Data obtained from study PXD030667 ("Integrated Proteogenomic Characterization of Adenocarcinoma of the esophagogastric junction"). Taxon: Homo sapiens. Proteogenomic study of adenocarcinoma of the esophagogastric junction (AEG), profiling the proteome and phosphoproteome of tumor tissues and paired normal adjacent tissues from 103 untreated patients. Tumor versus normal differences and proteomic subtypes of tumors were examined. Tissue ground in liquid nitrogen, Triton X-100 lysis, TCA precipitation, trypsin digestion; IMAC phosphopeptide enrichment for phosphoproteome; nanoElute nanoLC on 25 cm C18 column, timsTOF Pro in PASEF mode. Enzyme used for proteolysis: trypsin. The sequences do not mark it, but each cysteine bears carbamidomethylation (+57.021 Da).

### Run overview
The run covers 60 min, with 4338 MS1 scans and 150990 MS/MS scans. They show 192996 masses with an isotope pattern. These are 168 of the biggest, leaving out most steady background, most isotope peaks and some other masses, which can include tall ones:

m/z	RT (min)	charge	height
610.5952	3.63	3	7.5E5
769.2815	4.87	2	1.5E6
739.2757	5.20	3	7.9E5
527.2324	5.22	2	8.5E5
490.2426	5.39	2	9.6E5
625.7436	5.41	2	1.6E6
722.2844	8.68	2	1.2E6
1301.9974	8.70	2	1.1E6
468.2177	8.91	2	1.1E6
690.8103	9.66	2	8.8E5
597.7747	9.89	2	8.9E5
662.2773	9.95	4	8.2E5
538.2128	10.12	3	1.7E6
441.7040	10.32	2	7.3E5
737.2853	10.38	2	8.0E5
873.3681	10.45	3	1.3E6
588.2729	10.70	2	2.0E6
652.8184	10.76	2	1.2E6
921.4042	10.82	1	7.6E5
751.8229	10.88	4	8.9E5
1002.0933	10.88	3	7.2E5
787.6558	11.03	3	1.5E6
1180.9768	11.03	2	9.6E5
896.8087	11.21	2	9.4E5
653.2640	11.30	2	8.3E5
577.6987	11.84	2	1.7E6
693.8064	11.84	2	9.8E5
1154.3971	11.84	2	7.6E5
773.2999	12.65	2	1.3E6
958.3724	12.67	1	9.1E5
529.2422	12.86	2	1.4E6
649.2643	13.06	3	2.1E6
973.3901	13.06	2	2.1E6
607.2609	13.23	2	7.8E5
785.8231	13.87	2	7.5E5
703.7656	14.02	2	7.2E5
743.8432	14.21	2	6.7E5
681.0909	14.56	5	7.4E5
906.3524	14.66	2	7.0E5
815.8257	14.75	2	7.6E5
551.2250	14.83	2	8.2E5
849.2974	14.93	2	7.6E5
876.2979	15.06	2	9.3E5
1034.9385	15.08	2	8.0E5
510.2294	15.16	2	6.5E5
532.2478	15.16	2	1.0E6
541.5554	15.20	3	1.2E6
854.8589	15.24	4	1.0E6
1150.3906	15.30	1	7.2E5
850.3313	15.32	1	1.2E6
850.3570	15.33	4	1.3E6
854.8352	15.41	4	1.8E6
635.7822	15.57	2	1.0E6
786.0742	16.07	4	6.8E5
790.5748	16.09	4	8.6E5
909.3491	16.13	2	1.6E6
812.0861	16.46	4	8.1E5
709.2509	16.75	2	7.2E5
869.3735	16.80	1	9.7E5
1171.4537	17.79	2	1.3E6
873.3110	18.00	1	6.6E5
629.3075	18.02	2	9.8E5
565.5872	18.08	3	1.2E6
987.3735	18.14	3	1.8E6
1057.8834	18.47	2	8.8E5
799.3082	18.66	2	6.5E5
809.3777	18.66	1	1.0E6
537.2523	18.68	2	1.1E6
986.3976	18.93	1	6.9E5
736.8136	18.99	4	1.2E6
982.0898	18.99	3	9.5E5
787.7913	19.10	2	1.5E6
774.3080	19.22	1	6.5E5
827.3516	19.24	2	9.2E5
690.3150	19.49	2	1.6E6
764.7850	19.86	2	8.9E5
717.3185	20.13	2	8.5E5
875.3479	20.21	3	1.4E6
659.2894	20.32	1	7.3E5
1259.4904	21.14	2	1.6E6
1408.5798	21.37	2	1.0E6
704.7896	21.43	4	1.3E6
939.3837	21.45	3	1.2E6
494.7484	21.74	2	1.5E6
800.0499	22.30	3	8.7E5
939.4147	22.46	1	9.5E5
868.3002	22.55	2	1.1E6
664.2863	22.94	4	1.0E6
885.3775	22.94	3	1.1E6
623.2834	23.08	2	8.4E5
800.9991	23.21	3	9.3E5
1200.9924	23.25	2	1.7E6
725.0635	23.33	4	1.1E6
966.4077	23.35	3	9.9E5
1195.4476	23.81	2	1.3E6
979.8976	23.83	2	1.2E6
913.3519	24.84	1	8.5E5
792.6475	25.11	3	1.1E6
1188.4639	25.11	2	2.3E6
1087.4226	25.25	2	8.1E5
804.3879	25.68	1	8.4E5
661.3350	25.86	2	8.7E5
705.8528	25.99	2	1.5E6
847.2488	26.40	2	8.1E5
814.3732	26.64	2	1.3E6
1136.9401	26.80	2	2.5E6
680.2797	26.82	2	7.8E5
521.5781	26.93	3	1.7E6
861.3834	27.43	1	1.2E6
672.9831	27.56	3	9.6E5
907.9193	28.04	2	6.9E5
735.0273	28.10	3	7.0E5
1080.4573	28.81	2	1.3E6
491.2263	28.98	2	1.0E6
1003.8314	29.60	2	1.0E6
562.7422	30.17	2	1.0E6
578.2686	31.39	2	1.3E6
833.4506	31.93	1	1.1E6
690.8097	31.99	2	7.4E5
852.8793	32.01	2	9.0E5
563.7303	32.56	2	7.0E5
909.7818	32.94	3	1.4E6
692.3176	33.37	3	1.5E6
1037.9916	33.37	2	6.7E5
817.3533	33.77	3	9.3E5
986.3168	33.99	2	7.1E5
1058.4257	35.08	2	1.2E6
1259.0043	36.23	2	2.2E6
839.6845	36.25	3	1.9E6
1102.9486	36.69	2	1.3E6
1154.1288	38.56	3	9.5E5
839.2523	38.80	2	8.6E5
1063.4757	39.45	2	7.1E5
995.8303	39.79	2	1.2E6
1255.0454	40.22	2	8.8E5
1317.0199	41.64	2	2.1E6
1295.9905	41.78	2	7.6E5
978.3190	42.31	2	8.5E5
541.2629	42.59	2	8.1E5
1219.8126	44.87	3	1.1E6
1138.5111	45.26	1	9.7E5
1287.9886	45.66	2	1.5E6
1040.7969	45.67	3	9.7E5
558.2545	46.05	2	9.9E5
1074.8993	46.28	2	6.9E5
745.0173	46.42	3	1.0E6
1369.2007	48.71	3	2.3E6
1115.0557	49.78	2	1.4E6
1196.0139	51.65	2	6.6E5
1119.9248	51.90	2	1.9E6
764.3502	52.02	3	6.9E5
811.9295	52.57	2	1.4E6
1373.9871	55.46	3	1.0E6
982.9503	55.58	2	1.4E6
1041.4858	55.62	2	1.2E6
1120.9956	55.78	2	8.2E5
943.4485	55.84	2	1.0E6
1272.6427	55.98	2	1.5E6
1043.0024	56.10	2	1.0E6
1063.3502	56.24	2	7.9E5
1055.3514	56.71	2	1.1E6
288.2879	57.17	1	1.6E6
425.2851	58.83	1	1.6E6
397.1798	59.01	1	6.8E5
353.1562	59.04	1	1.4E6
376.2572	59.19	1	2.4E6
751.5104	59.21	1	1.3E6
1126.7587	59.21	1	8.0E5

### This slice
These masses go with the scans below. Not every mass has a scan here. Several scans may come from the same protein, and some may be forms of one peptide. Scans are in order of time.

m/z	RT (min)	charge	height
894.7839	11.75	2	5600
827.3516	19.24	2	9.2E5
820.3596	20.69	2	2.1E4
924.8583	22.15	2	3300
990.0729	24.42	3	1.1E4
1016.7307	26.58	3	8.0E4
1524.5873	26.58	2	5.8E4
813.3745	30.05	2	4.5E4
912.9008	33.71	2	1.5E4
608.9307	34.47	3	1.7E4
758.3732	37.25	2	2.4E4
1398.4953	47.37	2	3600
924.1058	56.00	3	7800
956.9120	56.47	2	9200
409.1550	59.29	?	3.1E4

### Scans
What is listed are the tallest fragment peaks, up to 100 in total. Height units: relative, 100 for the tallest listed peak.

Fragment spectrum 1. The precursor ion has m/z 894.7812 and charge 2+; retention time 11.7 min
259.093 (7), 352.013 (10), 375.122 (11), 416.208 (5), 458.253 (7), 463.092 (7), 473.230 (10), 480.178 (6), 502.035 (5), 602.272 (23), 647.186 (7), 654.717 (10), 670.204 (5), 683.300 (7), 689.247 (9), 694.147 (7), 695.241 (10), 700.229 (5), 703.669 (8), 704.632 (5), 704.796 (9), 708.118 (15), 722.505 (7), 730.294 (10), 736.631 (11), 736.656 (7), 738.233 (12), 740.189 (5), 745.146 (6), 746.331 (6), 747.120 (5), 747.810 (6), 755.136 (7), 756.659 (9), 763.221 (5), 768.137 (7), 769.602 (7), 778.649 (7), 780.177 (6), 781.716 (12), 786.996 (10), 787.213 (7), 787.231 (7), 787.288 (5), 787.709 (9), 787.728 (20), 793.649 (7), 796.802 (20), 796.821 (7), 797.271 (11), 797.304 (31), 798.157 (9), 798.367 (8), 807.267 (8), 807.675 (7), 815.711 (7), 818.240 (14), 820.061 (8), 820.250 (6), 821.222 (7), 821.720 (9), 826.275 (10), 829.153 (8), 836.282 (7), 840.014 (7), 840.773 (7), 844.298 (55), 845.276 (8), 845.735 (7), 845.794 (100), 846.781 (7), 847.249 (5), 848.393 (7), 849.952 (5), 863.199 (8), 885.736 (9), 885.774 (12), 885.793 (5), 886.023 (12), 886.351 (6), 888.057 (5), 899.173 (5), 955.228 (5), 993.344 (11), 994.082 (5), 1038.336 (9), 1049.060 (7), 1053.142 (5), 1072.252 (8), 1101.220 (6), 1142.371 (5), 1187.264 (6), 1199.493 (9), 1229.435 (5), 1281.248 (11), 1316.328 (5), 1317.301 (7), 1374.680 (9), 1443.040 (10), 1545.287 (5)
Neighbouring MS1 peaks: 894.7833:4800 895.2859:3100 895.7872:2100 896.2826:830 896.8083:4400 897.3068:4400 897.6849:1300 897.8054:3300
What it could be:
1. SKPS(ph)S(ph)S(ph)EEDEGPGDK (60%)
2. S(ph)KPSS(ph)S(ph)EEDEGPGDK (5%)
3. something unlisted (35%)
The doubt is over which residue is modified.
Source protein: DNA repair protein complementing XP-C cells (XPC, Q01831), if the peptide is right
Assigned peaks for the first candidate: {"416.208": "y4", "473.230": "y5", "480.178": "b4", "602.272": "y6", "647.186": "b5", "738.233": "y13-H3PO4(2+)", "787.213": "y13(2+)", "787.709": "y13(2+) M+1", "821.720": "b14(2+)", "845.794": "precursor-H3PO4(2+)", "885.774": "precursor-H2O(2+)", "1072.252": "b8", "1142.371": "y10", "1187.264": "b9", "1316.328": "b10"}

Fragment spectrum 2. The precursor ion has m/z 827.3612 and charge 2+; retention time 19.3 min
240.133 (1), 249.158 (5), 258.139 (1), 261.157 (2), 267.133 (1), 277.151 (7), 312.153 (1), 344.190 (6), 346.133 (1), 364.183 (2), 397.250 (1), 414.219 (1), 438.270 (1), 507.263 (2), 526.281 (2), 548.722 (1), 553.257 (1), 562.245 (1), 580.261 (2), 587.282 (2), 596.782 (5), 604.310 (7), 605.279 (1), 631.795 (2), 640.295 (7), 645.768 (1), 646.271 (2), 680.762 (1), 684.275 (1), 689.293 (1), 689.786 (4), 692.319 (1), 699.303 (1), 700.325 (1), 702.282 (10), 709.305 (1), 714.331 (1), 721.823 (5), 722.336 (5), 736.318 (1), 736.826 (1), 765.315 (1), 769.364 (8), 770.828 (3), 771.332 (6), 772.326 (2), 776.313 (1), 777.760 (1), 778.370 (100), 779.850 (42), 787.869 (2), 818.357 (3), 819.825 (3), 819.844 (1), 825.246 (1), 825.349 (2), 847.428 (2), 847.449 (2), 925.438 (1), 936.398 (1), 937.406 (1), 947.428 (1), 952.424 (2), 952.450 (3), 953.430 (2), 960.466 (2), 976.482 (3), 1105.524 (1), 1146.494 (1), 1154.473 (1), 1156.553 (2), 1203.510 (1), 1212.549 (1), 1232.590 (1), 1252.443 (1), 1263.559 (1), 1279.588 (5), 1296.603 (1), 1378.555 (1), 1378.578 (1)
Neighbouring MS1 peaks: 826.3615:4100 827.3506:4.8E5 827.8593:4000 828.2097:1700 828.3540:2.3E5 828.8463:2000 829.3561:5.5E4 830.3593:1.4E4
What it could be:
1. LYSSEESRPYT(ph)NK (99%)
Source protein: Cyclin-dependent kinase 13 (CDK13, Q14004)
Assigned peaks: {"249.158": "a2", "261.157": "y2", "277.151": "b2", "344.190": "y3-H3PO4", "364.183": "b3", "507.263": "y4-H3PO4", "553.257": "y9-H3PO4(2+)", "562.245": "b5-H2O", "580.261": "b5", "596.782": "y10-H3PO4(2+)", "604.310": "y5-H3PO4", "640.295": "y11-H3PO4(2+)", "645.768": "y10(2+)", "680.762": "y11-NH3(2+)", "684.275": "y5-H2O", "689.293": "y11(2+)", "702.282": "y5", "709.305": "b6", "721.823": "y12-H3PO4(2+)", "770.828": "y12(2+)", "771.332": "y12(2+) M+1", "778.370": "precursor-H3PO4(2+)", "818.357": "precursor-H2O(2+)", "847.449": "y7-H3PO4", "952.450": "b8", "976.482": "y8-H3PO4", "1105.524": "y9-H3PO4", "1203.510": "y9", "1212.549": "b10", "1279.588": "y11-H3PO4"}

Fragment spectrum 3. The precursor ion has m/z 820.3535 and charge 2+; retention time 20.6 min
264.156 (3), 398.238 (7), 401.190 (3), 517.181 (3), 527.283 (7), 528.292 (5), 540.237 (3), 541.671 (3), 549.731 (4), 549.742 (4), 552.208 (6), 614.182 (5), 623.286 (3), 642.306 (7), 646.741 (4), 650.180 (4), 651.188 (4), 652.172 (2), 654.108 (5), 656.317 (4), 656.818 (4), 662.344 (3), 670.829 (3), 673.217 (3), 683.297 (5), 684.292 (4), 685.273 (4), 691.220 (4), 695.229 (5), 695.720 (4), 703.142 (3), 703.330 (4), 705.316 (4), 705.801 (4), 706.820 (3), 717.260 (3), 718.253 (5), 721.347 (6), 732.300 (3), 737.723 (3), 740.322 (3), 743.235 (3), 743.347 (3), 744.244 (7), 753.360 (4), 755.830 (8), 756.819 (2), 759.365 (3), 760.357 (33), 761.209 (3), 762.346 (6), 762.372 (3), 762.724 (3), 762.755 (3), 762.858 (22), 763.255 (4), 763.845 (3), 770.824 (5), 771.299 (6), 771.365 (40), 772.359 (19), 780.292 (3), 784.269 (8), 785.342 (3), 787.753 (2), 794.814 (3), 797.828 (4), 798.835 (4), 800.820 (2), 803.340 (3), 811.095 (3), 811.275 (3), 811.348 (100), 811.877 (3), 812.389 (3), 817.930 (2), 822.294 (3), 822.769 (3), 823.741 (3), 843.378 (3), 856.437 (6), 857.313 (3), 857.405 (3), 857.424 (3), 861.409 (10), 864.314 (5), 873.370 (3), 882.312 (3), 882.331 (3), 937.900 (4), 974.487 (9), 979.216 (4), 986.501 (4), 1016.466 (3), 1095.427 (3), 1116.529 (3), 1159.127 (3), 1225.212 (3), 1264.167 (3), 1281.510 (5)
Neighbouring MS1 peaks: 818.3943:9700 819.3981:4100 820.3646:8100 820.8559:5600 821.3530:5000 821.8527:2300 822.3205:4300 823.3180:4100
What it could be:
1. ETKS(ph)EETLDEGPPK (99%)
Source protein: Peptidyl-prolyl cis-trans isomerase FKBP3 (FKBP3, Q00688)
Assigned peaks: {"398.238": "y4", "527.283": "y5", "642.306": "y6", "656.317": "y12-H3PO4(2+)", "656.818": "y12-H3PO4(2+) M+1", "705.316": "y12(2+)", "755.830": "y13(2+)", "771.365": "precursor-H3PO4(2+)", "784.269": "b6", "811.348": "precursor-H2O(2+)", "856.437": "y8", "1095.427": "b9-H2O", "1281.510": "y11"}

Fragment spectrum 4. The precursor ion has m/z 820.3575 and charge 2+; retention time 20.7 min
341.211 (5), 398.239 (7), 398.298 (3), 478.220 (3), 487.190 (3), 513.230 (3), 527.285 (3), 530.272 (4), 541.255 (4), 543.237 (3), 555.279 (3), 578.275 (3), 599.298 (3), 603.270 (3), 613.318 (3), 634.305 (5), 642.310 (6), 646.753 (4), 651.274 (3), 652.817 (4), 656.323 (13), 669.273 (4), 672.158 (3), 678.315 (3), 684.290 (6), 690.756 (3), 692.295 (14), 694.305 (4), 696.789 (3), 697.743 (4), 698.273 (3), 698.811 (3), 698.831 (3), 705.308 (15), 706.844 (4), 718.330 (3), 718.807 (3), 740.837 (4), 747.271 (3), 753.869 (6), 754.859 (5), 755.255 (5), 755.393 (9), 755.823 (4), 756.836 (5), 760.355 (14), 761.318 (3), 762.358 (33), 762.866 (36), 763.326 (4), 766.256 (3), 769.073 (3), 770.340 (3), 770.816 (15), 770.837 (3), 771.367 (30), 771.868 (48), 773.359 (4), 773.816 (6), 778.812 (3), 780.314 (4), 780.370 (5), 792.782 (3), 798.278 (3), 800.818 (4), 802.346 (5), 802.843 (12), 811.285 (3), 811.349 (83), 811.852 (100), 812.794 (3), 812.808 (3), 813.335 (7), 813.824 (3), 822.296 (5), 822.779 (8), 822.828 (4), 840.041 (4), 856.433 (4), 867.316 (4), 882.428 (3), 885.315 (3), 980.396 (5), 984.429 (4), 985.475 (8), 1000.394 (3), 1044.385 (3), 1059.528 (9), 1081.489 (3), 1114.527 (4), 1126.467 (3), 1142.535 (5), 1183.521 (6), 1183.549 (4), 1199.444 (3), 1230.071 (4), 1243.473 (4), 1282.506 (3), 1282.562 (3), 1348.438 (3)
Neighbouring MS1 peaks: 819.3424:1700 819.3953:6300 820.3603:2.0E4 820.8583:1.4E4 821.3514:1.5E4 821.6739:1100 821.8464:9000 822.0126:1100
Same precursor as scan 3 and at about the same time. The peaks in common include scan 3's y4, y5, y6, y8, y12(2+) and y13(2+).
What it could be:
1. ETKS(ph)EETLDEGPPK (99%)
Source protein: Peptidyl-prolyl cis-trans isomerase FKBP3 (FKBP3, Q00688)
Assigned peaks: {"398.239": "y4", "527.285": "y5", "642.310": "y6", "656.323": "y12-H3PO4(2+)", "696.789": "y12-NH3(2+)", "705.308": "y12(2+)", "706.844": "y13-H3PO4(2+)", "755.393": "y7", "755.823": "y13(2+)", "766.256": "b6-H2O", "771.367": "precursor-H3PO4(2+)", "771.868": "precursor-H3PO4(2+) M+1", "811.349": "precursor-H2O(2+)", "811.852": "precursor-NH3(2+)", "856.433": "y8", "867.316": "b7-H2O", "885.315": "b7", "980.396": "b8-H2O", "985.475": "y9", "1114.527": "y10", "1183.549": "y11-H3PO4"}

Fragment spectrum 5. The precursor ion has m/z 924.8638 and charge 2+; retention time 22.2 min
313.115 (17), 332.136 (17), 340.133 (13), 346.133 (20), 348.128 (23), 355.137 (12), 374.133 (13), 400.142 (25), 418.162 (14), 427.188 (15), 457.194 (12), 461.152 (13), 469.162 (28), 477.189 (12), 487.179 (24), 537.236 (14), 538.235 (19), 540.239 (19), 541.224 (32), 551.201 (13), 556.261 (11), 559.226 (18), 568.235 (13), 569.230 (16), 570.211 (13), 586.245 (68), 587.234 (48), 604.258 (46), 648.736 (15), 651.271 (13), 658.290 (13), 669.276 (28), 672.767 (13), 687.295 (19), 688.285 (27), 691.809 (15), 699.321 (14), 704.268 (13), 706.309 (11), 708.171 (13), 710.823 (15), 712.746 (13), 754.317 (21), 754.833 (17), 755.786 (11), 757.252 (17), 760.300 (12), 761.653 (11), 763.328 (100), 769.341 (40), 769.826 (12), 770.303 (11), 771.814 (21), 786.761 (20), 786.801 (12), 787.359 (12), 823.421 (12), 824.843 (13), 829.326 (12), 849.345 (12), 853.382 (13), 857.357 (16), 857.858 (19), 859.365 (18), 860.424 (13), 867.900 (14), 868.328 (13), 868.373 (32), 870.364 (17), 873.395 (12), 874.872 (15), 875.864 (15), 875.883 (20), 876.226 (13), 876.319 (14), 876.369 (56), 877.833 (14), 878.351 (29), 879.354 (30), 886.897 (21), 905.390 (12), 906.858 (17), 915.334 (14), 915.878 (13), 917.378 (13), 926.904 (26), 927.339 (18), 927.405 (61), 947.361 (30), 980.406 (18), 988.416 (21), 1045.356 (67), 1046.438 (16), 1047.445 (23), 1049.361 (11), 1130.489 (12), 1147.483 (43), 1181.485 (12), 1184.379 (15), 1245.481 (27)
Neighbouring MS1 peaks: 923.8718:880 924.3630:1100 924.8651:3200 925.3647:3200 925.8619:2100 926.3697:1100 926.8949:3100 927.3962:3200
What it could be:
1. ENSSSVTVS(ph)DPEM(ox)ENK (99%)
Source protein: UBAP1-MVB12-associated (UMA)-domain containing protein 1 (UMAD1, C9J7I0)
Assigned peaks: {"313.115": "b3-H2O", "400.142": "b4-H2O", "418.162": "b4", "487.179": "b5-H2O", "537.236": "y4", "586.245": "b6-H2O", "587.234": "b6-NH3", "604.258": "b6", "672.767": "y11(2+)", "687.295": "b7-H2O", "688.285": "b7-NH3", "710.823": "y13-H3PO4(2+)", "763.328": "y6", "787.359": "b8-NH3", "873.395": "b9-H3PO4", "875.883": "precursor-H3PO4(2+)", "878.351": "y7", "879.354": "y7 M+1", "947.361": "y8-H3PO4", "988.416": "b10-H3PO4", "1045.356": "y8", "1046.438": "y9-H3PO4", "1147.483": "y10-H3PO4", "1245.481": "y10"}

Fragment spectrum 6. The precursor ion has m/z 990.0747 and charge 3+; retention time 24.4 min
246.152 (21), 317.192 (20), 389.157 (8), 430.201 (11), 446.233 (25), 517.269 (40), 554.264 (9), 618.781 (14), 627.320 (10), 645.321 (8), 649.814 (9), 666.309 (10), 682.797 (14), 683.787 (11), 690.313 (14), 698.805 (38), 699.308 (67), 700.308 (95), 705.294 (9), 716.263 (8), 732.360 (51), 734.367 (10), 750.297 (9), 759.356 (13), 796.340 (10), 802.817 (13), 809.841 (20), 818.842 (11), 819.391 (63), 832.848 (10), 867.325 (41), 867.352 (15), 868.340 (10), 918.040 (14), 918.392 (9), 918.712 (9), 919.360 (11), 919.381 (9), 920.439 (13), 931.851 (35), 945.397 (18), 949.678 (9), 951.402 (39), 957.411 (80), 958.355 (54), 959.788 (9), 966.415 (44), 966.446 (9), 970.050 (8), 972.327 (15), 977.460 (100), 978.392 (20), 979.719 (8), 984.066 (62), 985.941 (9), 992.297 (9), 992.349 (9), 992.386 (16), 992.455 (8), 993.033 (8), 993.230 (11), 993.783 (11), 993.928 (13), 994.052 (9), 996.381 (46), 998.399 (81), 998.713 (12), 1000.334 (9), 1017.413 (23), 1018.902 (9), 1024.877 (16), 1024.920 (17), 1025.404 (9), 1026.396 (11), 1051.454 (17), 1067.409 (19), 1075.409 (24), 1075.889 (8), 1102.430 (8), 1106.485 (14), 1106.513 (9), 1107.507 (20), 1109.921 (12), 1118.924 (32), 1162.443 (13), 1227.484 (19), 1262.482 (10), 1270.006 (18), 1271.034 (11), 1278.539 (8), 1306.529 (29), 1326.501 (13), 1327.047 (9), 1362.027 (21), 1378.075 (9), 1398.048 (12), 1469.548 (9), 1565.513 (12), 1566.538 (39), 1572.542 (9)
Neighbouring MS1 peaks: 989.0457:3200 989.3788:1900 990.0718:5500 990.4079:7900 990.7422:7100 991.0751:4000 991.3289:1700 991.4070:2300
What it could be:
1. S(ph)EAAAPHTDAGGGLSSDEEEGTSSQAEAAR (55%)
2. SEAAAPHTDAGGGLSS(ph)DEEEGTSSQAEAAR (15%)
3. SEAAAPHTDAGGGLS(ph)SDEEEGTSSQAEAAR (15%)
4. something unlisted (15%)
The doubt is over which residue is modified.
Source protein: DNA repair protein complementing XP-C cells (XPC, Q01831)
Assigned peaks for the first candidate: {"246.152": "y2", "317.192": "y3", "446.233": "y4", "517.269": "y5", "627.320": "y6-H2O", "645.321": "y6", "682.797": "y13(2+)", "732.360": "y7", "802.817": "b17(2+)", "819.391": "y8", "867.325": "b18(2+)", "920.439": "y9", "931.851": "b19(2+)", "957.411": "precursor-H3PO4(3+)", "977.460": "y10", "984.066": "precursor-H2O(3+)", "996.381": "b20(2+)", "1024.877": "b21(2+)", "1075.409": "b22(2+)", "1106.513": "y11", "1109.921": "b23-H2O(2+)", "1118.924": "b23(2+)", "1162.443": "b24(2+)", "1326.501": "b27(2+)", "1362.027": "b28(2+)"}

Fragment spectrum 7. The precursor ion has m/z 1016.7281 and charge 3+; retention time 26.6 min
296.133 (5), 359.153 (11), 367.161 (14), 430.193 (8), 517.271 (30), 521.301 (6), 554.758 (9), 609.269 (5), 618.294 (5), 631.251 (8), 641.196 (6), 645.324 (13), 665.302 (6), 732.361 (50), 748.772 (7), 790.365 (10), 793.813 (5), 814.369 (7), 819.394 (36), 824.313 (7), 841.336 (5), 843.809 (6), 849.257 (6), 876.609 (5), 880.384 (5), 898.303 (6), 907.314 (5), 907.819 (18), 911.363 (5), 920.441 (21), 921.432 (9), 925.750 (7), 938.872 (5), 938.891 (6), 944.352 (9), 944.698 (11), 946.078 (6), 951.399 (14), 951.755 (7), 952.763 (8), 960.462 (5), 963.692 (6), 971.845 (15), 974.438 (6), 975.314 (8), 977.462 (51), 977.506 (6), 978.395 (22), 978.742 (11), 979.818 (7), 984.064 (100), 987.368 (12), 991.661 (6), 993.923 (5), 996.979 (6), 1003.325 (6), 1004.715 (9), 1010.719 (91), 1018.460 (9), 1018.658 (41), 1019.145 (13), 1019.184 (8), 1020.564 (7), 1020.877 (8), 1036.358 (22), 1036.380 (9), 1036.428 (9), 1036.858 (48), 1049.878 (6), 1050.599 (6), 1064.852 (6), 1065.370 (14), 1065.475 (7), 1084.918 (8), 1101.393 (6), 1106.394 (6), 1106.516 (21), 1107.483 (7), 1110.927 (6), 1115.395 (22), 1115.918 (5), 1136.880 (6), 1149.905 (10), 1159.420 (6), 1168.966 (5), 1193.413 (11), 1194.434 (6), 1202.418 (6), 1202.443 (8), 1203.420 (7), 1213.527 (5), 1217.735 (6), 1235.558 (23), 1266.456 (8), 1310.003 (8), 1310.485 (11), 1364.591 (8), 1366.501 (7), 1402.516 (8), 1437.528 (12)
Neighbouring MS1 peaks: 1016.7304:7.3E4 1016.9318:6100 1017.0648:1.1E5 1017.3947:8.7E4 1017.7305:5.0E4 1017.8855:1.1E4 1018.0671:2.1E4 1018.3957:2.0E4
What it could be:
1. SEAAAPHTDAGGGLS(ph)S(ph)DEEEGTSSQAEAAR (85%)
2. something unlisted (15%)
Source protein: DNA repair protein complementing XP-C cells (XPC, Q01831)
Assigned peaks: {"359.153": "b4", "430.193": "b5", "517.271": "y5", "609.269": "b14-H2O(2+)", "618.294": "b14(2+)", "645.324": "y6", "732.361": "y7", "793.813": "b17-H3PO4(2+)", "819.394": "y8", "880.384": "b9", "898.303": "b18-H2O(2+)", "907.314": "b18(2+)", "920.441": "y9", "944.698": "y28(3+)", "951.399": "b10", "971.845": "b19(2+)", "977.462": "y10", "984.064": "precursor-H3PO4(3+)", "987.368": "b20-H3PO4(2+)", "1010.719": "precursor-H2O(3+)", "1020.877": "y19(2+)", "1036.358": "b20(2+)", "1036.858": "b20(2+) M+1", "1064.852": "b21(2+)", "1065.475": "b12", "1084.918": "y21(2+)", "1106.394": "b22-H2O(2+)", "1106.516": "y11", "1115.395": "b22(2+)", "1149.905": "b23-H2O(2+)", "1193.413": "b24-H2O(2+)", "1202.418": "b24(2+)", "1235.558": "b14", "1266.456": "b25(2+)", "1310.003": "y25(2+)", "1364.591": "y13", "1366.501": "b27(2+)", "1437.528": "b29(2+)"}

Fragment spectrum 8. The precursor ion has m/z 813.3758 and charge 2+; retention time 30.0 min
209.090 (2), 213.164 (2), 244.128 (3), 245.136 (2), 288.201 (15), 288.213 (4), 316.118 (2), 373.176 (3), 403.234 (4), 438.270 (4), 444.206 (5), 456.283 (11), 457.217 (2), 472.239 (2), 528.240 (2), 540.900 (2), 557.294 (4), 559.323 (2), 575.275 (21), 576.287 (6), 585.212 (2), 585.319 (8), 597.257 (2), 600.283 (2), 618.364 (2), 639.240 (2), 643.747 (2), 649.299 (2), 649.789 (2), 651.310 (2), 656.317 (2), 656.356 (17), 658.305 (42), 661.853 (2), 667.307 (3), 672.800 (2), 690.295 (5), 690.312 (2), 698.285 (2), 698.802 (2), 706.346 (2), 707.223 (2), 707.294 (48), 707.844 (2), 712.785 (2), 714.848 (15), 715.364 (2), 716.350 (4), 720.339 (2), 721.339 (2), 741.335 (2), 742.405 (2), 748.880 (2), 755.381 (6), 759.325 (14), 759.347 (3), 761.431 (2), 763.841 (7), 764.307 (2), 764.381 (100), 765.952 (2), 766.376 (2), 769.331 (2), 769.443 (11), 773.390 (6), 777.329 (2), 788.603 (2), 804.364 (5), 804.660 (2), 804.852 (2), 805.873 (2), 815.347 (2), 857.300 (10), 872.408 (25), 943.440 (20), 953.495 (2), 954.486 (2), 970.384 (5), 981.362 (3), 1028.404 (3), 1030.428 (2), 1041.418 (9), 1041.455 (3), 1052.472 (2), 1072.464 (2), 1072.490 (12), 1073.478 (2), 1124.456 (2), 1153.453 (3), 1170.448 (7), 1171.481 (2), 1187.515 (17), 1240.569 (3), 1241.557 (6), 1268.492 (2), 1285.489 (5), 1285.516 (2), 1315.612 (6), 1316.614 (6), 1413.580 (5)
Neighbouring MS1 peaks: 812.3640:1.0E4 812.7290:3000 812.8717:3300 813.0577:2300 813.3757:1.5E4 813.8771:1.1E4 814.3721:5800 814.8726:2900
What it could be:
1. VIKDEALS(ph)DGDDLR (99%)
Source protein: DNA repair protein complementing XP-C cells (XPC, Q01831)
Assigned peaks: {"213.164": "b2", "244.128": "internal KD", "288.201": "y2", "403.234": "y3", "438.270": "b4-H2O", "444.206": "internal KDEA", "456.283": "b4", "575.275": "y5", "585.319": "b5", "656.356": "b6", "658.305": "y12-H3PO4(2+)", "690.312": "y6", "698.285": "y12-H2O(2+)", "707.294": "y12(2+)", "714.848": "y13-H3PO4(2+)", "759.325": "y7-H3PO4", "763.841": "y13(2+)", "764.381": "precursor-H3PO4(2+)", "769.443": "b7", "804.364": "precursor-H2O(2+)", "804.852": "precursor-NH3(2+)", "857.300": "y7", "872.408": "y8-H3PO4", "943.440": "y9-H3PO4", "953.495": "b9-H3PO4", "970.384": "y8", "1041.418": "y9", "1072.490": "y10-H3PO4", "1153.453": "y10-NH3", "1170.448": "y10", "1187.515": "y11-H3PO4", "1240.569": "b12-H3PO4", "1285.489": "y11", "1315.612": "y12-H3PO4", "1316.614": "y12-H3PO4 M+1", "1413.580": "y12"}

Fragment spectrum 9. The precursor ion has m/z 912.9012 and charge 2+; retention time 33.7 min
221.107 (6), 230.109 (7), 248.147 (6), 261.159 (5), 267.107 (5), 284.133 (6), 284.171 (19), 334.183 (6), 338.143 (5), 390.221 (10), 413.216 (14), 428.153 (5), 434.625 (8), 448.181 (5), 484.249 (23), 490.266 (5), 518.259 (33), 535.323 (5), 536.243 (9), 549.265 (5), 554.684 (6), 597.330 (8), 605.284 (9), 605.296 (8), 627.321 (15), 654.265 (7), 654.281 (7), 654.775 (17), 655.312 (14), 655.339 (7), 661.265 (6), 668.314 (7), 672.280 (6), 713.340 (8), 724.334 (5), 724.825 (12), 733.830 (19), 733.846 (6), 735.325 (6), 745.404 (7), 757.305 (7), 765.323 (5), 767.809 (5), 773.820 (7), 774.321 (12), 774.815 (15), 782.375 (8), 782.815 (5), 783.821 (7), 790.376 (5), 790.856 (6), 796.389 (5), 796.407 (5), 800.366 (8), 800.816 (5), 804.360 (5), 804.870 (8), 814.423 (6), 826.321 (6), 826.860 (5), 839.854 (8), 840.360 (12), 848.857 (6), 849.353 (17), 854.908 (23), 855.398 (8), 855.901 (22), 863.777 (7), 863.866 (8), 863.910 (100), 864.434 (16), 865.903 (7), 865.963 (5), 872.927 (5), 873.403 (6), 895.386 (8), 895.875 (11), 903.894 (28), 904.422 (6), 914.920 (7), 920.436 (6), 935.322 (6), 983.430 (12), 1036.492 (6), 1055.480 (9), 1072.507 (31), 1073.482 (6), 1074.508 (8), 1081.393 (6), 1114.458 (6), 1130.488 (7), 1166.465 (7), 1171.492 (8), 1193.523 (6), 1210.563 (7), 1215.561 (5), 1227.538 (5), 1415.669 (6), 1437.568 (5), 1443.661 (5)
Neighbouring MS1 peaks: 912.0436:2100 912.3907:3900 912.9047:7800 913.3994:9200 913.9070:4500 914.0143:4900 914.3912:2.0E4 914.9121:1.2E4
What it could be:
1. FLQEHGS(ph)DSFLAEHK (55%)
2. FLQEHGSDS(ph)FLAEHK (45%)
The doubt is over which residue is modified.
Source protein: Peptidyl-prolyl cis-trans isomerase FKBP3 (FKBP3, Q00688)
Assigned peaks for the first candidate: {"261.159": "b2", "267.107": "internal EH", "284.171": "y2", "338.143": "internal AEH", "413.216": "y3", "484.249": "y4", "490.266": "a4", "518.259": "b4", "597.330": "y5", "605.284": "y11-H3PO4(2+)", "627.321": "a5", "654.281": "y11(2+)", "655.312": "b5", "733.830": "y13-H3PO4(2+)", "773.820": "y13-H2O(2+)", "774.321": "y13-NH3(2+)", "782.815": "y13(2+)", "790.376": "y14-H3PO4(2+)", "790.856": "b14-H3PO4(2+)", "814.423": "y7-NH3", "839.854": "b14(2+)", "840.360": "b14(2+) M+1", "863.910": "precursor-H3PO4(2+)", "903.894": "precursor-H2O(2+)", "983.430": "b9-H3PO4", "1072.507": "y10-H3PO4", "1081.393": "b9", "1130.488": "b10-H3PO4", "1443.661": "b13-H3PO4"}

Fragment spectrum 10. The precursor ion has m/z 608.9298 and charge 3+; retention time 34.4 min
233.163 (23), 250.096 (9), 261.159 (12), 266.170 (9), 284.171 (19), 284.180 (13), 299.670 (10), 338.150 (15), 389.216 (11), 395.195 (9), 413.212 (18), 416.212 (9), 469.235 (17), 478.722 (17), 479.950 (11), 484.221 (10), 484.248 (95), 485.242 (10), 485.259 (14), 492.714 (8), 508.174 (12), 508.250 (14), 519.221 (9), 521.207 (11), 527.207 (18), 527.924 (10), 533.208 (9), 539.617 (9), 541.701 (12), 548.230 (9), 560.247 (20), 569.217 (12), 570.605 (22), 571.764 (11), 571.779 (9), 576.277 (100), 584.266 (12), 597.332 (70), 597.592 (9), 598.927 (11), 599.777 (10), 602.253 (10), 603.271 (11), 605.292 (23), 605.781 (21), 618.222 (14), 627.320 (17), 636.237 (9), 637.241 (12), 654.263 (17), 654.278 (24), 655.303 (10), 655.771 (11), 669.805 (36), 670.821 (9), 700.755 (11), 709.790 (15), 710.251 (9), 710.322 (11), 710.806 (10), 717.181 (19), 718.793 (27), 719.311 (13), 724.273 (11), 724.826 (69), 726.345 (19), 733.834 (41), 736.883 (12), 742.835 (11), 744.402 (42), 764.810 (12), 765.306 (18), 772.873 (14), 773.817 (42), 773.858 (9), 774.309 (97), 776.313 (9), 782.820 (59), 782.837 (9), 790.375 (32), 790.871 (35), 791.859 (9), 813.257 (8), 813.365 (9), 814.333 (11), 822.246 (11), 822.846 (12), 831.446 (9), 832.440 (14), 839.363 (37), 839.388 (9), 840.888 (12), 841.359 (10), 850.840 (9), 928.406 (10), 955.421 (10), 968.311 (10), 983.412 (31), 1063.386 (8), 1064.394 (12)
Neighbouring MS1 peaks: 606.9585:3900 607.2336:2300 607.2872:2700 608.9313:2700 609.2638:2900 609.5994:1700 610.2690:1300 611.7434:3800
What it could be:
1. FLQEHGS(ph)DSFLAEHK (95%)
Source protein: Peptidyl-prolyl cis-trans isomerase FKBP3 (FKBP3, Q00688)
Assigned peaks: {"233.163": "a2", "261.159": "b2", "284.171": "y2", "389.216": "b3", "413.212": "y3", "484.248": "y4", "508.250": "y9-H3PO4(2+)", "548.230": "y9-H2O(2+)", "576.277": "precursor-H3PO4(3+)", "597.332": "y5", "654.278": "y11(2+)", "669.805": "y12-H3PO4(2+)", "709.790": "y12-H2O(2+)", "718.793": "y12(2+)", "733.834": "y13-H3PO4(2+)", "744.402": "y6", "773.817": "y13-H2O(2+)", "774.309": "y13-NH3(2+)", "782.820": "y13(2+)", "790.375": "y14-H3PO4(2+)", "790.871": "y14-H3PO4(2+) M+1", "839.363": "y14(2+)", "983.412": "b9-H3PO4", "1063.386": "b9-H2O"}

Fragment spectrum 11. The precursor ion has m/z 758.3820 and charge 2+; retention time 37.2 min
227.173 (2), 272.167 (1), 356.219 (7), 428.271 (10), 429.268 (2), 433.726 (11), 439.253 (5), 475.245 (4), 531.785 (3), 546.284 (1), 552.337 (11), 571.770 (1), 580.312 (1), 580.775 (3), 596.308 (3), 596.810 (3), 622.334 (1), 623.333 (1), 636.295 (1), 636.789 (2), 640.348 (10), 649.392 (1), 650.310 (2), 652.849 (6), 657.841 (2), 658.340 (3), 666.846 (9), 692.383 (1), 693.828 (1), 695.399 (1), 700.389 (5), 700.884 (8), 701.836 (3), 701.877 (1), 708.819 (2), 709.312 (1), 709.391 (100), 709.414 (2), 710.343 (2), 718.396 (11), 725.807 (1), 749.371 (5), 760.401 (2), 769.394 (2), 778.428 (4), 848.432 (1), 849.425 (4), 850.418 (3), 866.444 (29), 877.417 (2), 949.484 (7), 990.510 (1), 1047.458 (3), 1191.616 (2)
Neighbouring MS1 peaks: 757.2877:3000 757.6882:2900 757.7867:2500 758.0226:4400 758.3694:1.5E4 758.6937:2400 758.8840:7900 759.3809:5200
What it could be:
1. ILELT(ph)PEPDRPR (99%)
Source protein: Cyclin-dependent kinase 13 (CDK13, Q14004)
Assigned peaks: {"227.173": "b2", "272.167": "y2", "356.219": "b3", "428.271": "y3", "433.726": "y7(2+)", "475.245": "y8-H3PO4(2+)", "531.785": "y9-H3PO4(2+)", "552.337": "b5-H3PO4", "571.770": "y9-H2O(2+)", "580.775": "y9(2+)", "596.308": "y10-H3PO4(2+)", "596.810": "y10-H3PO4(2+) M+1", "622.334": "y5-H2O", "636.295": "y10-H2O(2+)", "636.789": "y10-NH3(2+)", "640.348": "y5", "649.392": "b6-H3PO4", "650.310": "b5", "652.849": "y11-H3PO4(2+)", "701.836": "y11(2+)", "709.391": "precursor-H3PO4(2+)", "749.371": "precursor-H2O(2+)", "769.394": "y6", "778.428": "b7-H3PO4", "848.432": "y7-H2O", "849.425": "y7-NH3", "866.444": "y7", "949.484": "y8-H3PO4", "990.510": "b9-H3PO4", "1047.458": "y8", "1191.616": "y10-H3PO4"}

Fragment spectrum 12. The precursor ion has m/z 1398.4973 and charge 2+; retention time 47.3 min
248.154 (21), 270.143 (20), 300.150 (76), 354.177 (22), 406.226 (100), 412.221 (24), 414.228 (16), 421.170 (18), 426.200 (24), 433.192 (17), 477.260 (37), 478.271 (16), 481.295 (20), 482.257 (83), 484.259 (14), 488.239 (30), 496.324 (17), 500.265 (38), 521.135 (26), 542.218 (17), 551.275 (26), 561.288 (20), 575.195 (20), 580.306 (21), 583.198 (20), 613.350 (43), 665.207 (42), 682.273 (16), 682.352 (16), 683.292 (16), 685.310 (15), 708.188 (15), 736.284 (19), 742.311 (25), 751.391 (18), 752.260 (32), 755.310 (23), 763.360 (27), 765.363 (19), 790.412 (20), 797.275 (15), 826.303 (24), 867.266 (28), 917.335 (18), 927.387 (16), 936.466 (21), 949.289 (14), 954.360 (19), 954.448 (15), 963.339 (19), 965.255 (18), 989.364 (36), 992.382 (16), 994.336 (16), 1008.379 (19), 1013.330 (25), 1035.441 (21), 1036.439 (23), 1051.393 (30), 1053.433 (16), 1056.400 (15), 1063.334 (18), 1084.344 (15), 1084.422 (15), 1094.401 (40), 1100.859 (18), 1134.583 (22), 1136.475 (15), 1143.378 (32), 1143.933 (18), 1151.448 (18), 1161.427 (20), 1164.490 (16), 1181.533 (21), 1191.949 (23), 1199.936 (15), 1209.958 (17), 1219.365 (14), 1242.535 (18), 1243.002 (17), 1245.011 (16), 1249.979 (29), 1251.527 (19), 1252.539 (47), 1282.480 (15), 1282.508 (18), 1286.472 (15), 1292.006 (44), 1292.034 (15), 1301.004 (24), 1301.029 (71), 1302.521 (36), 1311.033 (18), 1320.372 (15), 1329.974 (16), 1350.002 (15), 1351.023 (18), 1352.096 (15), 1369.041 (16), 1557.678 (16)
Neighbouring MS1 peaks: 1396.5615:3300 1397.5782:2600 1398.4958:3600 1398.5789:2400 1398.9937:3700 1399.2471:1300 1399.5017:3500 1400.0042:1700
What it could be:
1. ALDISLS(ph)S(ph)GEEDEGDEEDS(ph)TAGTTK (40%)
2. ALDISLS(ph)S(ph)GEEDEGDEEDST(ph)AGTTK (5%)
3. ALDISLS(ph)SGEEDEGDEEDS(ph)T(ph)AGTTK (5%)
4. something unlisted (50%)
The doubt is over which residue is modified.
Source protein: pre-rRNA 2'-O-ribose RNA methyltransferase FTSJ3 (FTSJ3, Q8IY81), if the peptide is right
Assigned peaks for the first candidate: {"248.154": "y2", "300.150": "b3", "406.226": "y4", "477.260": "y5", "482.257": "b5-H2O", "500.265": "b5", "561.288": "y6-NH3", "613.350": "b6", "989.364": "y9", "1035.441": "b10-H3PO4", "1036.439": "b10-H3PO4 M+1", "1143.378": "y21-H3PO4(2+)", "1164.490": "b11-H3PO4", "1199.936": "y22-H3PO4(2+)"}

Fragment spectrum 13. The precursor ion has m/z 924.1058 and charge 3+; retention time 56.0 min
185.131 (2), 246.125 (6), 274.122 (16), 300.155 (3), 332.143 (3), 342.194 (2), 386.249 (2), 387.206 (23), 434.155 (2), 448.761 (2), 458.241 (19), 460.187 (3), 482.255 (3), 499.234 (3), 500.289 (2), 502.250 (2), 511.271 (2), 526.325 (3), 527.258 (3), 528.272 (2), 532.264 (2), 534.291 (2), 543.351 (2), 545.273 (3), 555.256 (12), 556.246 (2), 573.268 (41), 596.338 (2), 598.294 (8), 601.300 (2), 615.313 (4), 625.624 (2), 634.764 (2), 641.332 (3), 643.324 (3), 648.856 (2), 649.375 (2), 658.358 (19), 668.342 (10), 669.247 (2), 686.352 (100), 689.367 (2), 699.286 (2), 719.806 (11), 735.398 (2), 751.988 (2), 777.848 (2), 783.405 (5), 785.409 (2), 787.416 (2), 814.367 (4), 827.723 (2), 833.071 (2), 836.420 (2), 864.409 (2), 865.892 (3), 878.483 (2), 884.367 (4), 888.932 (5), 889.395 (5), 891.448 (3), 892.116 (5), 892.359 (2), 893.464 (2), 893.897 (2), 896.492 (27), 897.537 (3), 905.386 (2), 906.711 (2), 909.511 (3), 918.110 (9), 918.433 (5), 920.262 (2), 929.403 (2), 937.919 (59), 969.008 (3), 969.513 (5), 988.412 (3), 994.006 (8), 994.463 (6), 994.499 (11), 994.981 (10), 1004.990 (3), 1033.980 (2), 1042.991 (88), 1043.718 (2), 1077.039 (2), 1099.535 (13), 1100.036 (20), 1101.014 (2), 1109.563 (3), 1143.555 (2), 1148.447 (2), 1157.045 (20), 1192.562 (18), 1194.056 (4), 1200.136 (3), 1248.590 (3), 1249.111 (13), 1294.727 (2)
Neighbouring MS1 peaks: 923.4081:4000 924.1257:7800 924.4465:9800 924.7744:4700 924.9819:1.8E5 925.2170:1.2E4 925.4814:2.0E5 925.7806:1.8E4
What it could be:
1. CLLADLPLPPELPGGDDLSKS(ph)PEEK (95%)
Source protein: Cyclin-dependent kinase 13 (CDK13, Q14004)
Assigned peaks: {"246.125": "a2", "274.122": "b2", "300.155": "internal LAD", "387.206": "b3", "458.241": "b4", "499.234": "y8(2+)", "502.250": "y4", "534.291": "internal PLPPE", "545.273": "a5", "555.256": "b5-H2O", "573.268": "b5", "658.358": "a6", "668.342": "b6-H2O", "669.247": "y5", "686.352": "b6", "719.806": "y13(2+)", "783.405": "b7", "833.071": "y23(3+)", "878.483": "b8-H2O", "884.367": "y7", "888.932": "y17-H3PO4(2+)", "889.395": "y16(2+)", "891.448": "precursor-H3PO4(3+)", "896.492": "b8", "918.110": "precursor-H2O(3+)", "918.433": "precursor-NH3(3+)", "929.403": "y17-NH3(2+)", "937.919": "y17(2+)", "994.006": "y19-H3PO4(2+)", "994.463": "y18(2+)", "994.499": "y19-H3PO4(2+) M+1", "1033.980": "y19-H2O(2+)", "1042.991": "y19(2+)", "1099.535": "y20(2+)", "1100.036": "y20(2+) M+1", "1157.045": "y21(2+)", "1192.562": "y22(2+)", "1249.111": "y23(2+)"}

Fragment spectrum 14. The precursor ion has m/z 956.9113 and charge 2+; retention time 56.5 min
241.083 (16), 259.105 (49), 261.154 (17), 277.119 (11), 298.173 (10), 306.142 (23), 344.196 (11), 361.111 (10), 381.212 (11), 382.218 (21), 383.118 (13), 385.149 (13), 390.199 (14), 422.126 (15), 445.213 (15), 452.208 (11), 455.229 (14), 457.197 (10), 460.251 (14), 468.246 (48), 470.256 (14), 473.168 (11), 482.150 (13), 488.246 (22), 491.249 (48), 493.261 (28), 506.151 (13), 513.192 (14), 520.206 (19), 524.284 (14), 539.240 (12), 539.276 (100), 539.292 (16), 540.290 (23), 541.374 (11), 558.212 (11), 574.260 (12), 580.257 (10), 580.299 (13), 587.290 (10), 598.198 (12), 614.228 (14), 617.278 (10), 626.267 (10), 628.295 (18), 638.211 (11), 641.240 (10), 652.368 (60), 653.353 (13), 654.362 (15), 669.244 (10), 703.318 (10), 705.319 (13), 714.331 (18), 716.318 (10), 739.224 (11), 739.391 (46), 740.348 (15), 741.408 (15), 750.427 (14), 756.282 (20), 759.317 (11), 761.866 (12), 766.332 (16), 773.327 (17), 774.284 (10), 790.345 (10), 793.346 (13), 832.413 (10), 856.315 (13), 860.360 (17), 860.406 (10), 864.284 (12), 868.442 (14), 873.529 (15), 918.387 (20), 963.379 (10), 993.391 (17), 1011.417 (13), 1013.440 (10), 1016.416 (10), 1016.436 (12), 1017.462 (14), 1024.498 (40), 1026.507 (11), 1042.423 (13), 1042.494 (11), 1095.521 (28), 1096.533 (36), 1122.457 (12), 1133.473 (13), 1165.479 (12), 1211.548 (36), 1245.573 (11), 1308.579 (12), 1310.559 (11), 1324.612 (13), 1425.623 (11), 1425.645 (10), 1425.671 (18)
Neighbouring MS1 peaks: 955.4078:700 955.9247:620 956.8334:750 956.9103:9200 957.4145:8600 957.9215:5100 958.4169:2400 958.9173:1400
What it could be:
1. (ac)-SFLTNDAS(ph)SESIASFSK (55%)
2. (ac)-SFLTNDASS(ph)ESIASFSK (40%)
The doubt is over which residue is modified.
Source protein: Isoform 2 of STE20-related kinase adapter protein alpha (STRADA, Q7RTN6-2)
Assigned peaks for the first candidate: {"259.105": "b2-H2O", "277.119": "b2", "306.142": "internal ASF", "381.212": "y3", "390.199": "b3", "468.246": "y4", "491.249": "b4", "539.276": "y5", "587.290": "b5-H2O", "652.368": "y6", "739.391": "y7", "868.442": "y8", "1024.498": "y10-H3PO4", "1095.521": "y11-H3PO4", "1096.533": "y11-H3PO4 M+1", "1122.457": "y10", "1324.612": "y13-H3PO4", "1425.645": "y14-H3PO4"}

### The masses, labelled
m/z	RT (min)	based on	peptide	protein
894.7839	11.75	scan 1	SKPS(ph)S(ph)S(ph)EEDEGPGDK (uncertain)	XPC, if the peptide is right
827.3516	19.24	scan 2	LYSSEESRPYT(ph)NK	CDK13
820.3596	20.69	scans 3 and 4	ETKS(ph)EETLDEGPPK	FKBP3
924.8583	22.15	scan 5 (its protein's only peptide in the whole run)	ENSSSVTVS(ph)DPEM(ox)ENK	UMAD1 (rests on one peptide)
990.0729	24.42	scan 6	S(ph)EAAAPHTDAGGGLSSDEEEGTSSQAEAAR (site uncertain)	XPC
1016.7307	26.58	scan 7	SEAAAPHTDAGGGLS(ph)S(ph)DEEEGTSSQAEAAR	XPC
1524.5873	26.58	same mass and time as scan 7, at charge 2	SEAAAPHTDAGGGLS(ph)S(ph)DEEEGTSSQAEAAR	XPC
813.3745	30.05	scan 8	VIKDEALS(ph)DGDDLR	XPC
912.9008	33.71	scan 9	FLQEHGS(ph)DSFLAEHK (site uncertain)	FKBP3
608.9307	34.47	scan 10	FLQEHGS(ph)DSFLAEHK	FKBP3
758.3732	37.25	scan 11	ILELT(ph)PEPDRPR	CDK13
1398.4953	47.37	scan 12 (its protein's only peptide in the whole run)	ALDISLS(ph)S(ph)GEEDEGDEEDS(ph)TAGTTK (only a guess)	FTSJ3, if the peptide is right (rests on one peptide)
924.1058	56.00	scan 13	CLLADLPLPPELPGGDDLSKS(ph)PEEK	CDK13
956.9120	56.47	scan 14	(ac)-SFLTNDAS(ph)SESIASFSK (site uncertain)	STRADA
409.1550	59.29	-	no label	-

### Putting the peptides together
- Scans 2, 11 and 13: 3 peptides of Cyclin-dependent kinase 13 (CDK13, Q14004). These scans cover residues 644-668, 861-873 and 1242-1253 of its 1512 residues.
- Scans 3, 4, 9 and 10: 2 peptides of Peptidyl-prolyl cis-trans isomerase FKBP3 (FKBP3, Q00688). These scans cover residues 28-42 and 97-110 of its 224 residues.
- Scans 6, 7 and 8: 2 peptides of DNA repair protein complementing XP-C cells (XPC, Q01831). These scans cover residues 87-100 and 869-898 of its 940 residues. Scan 1 may belong here too.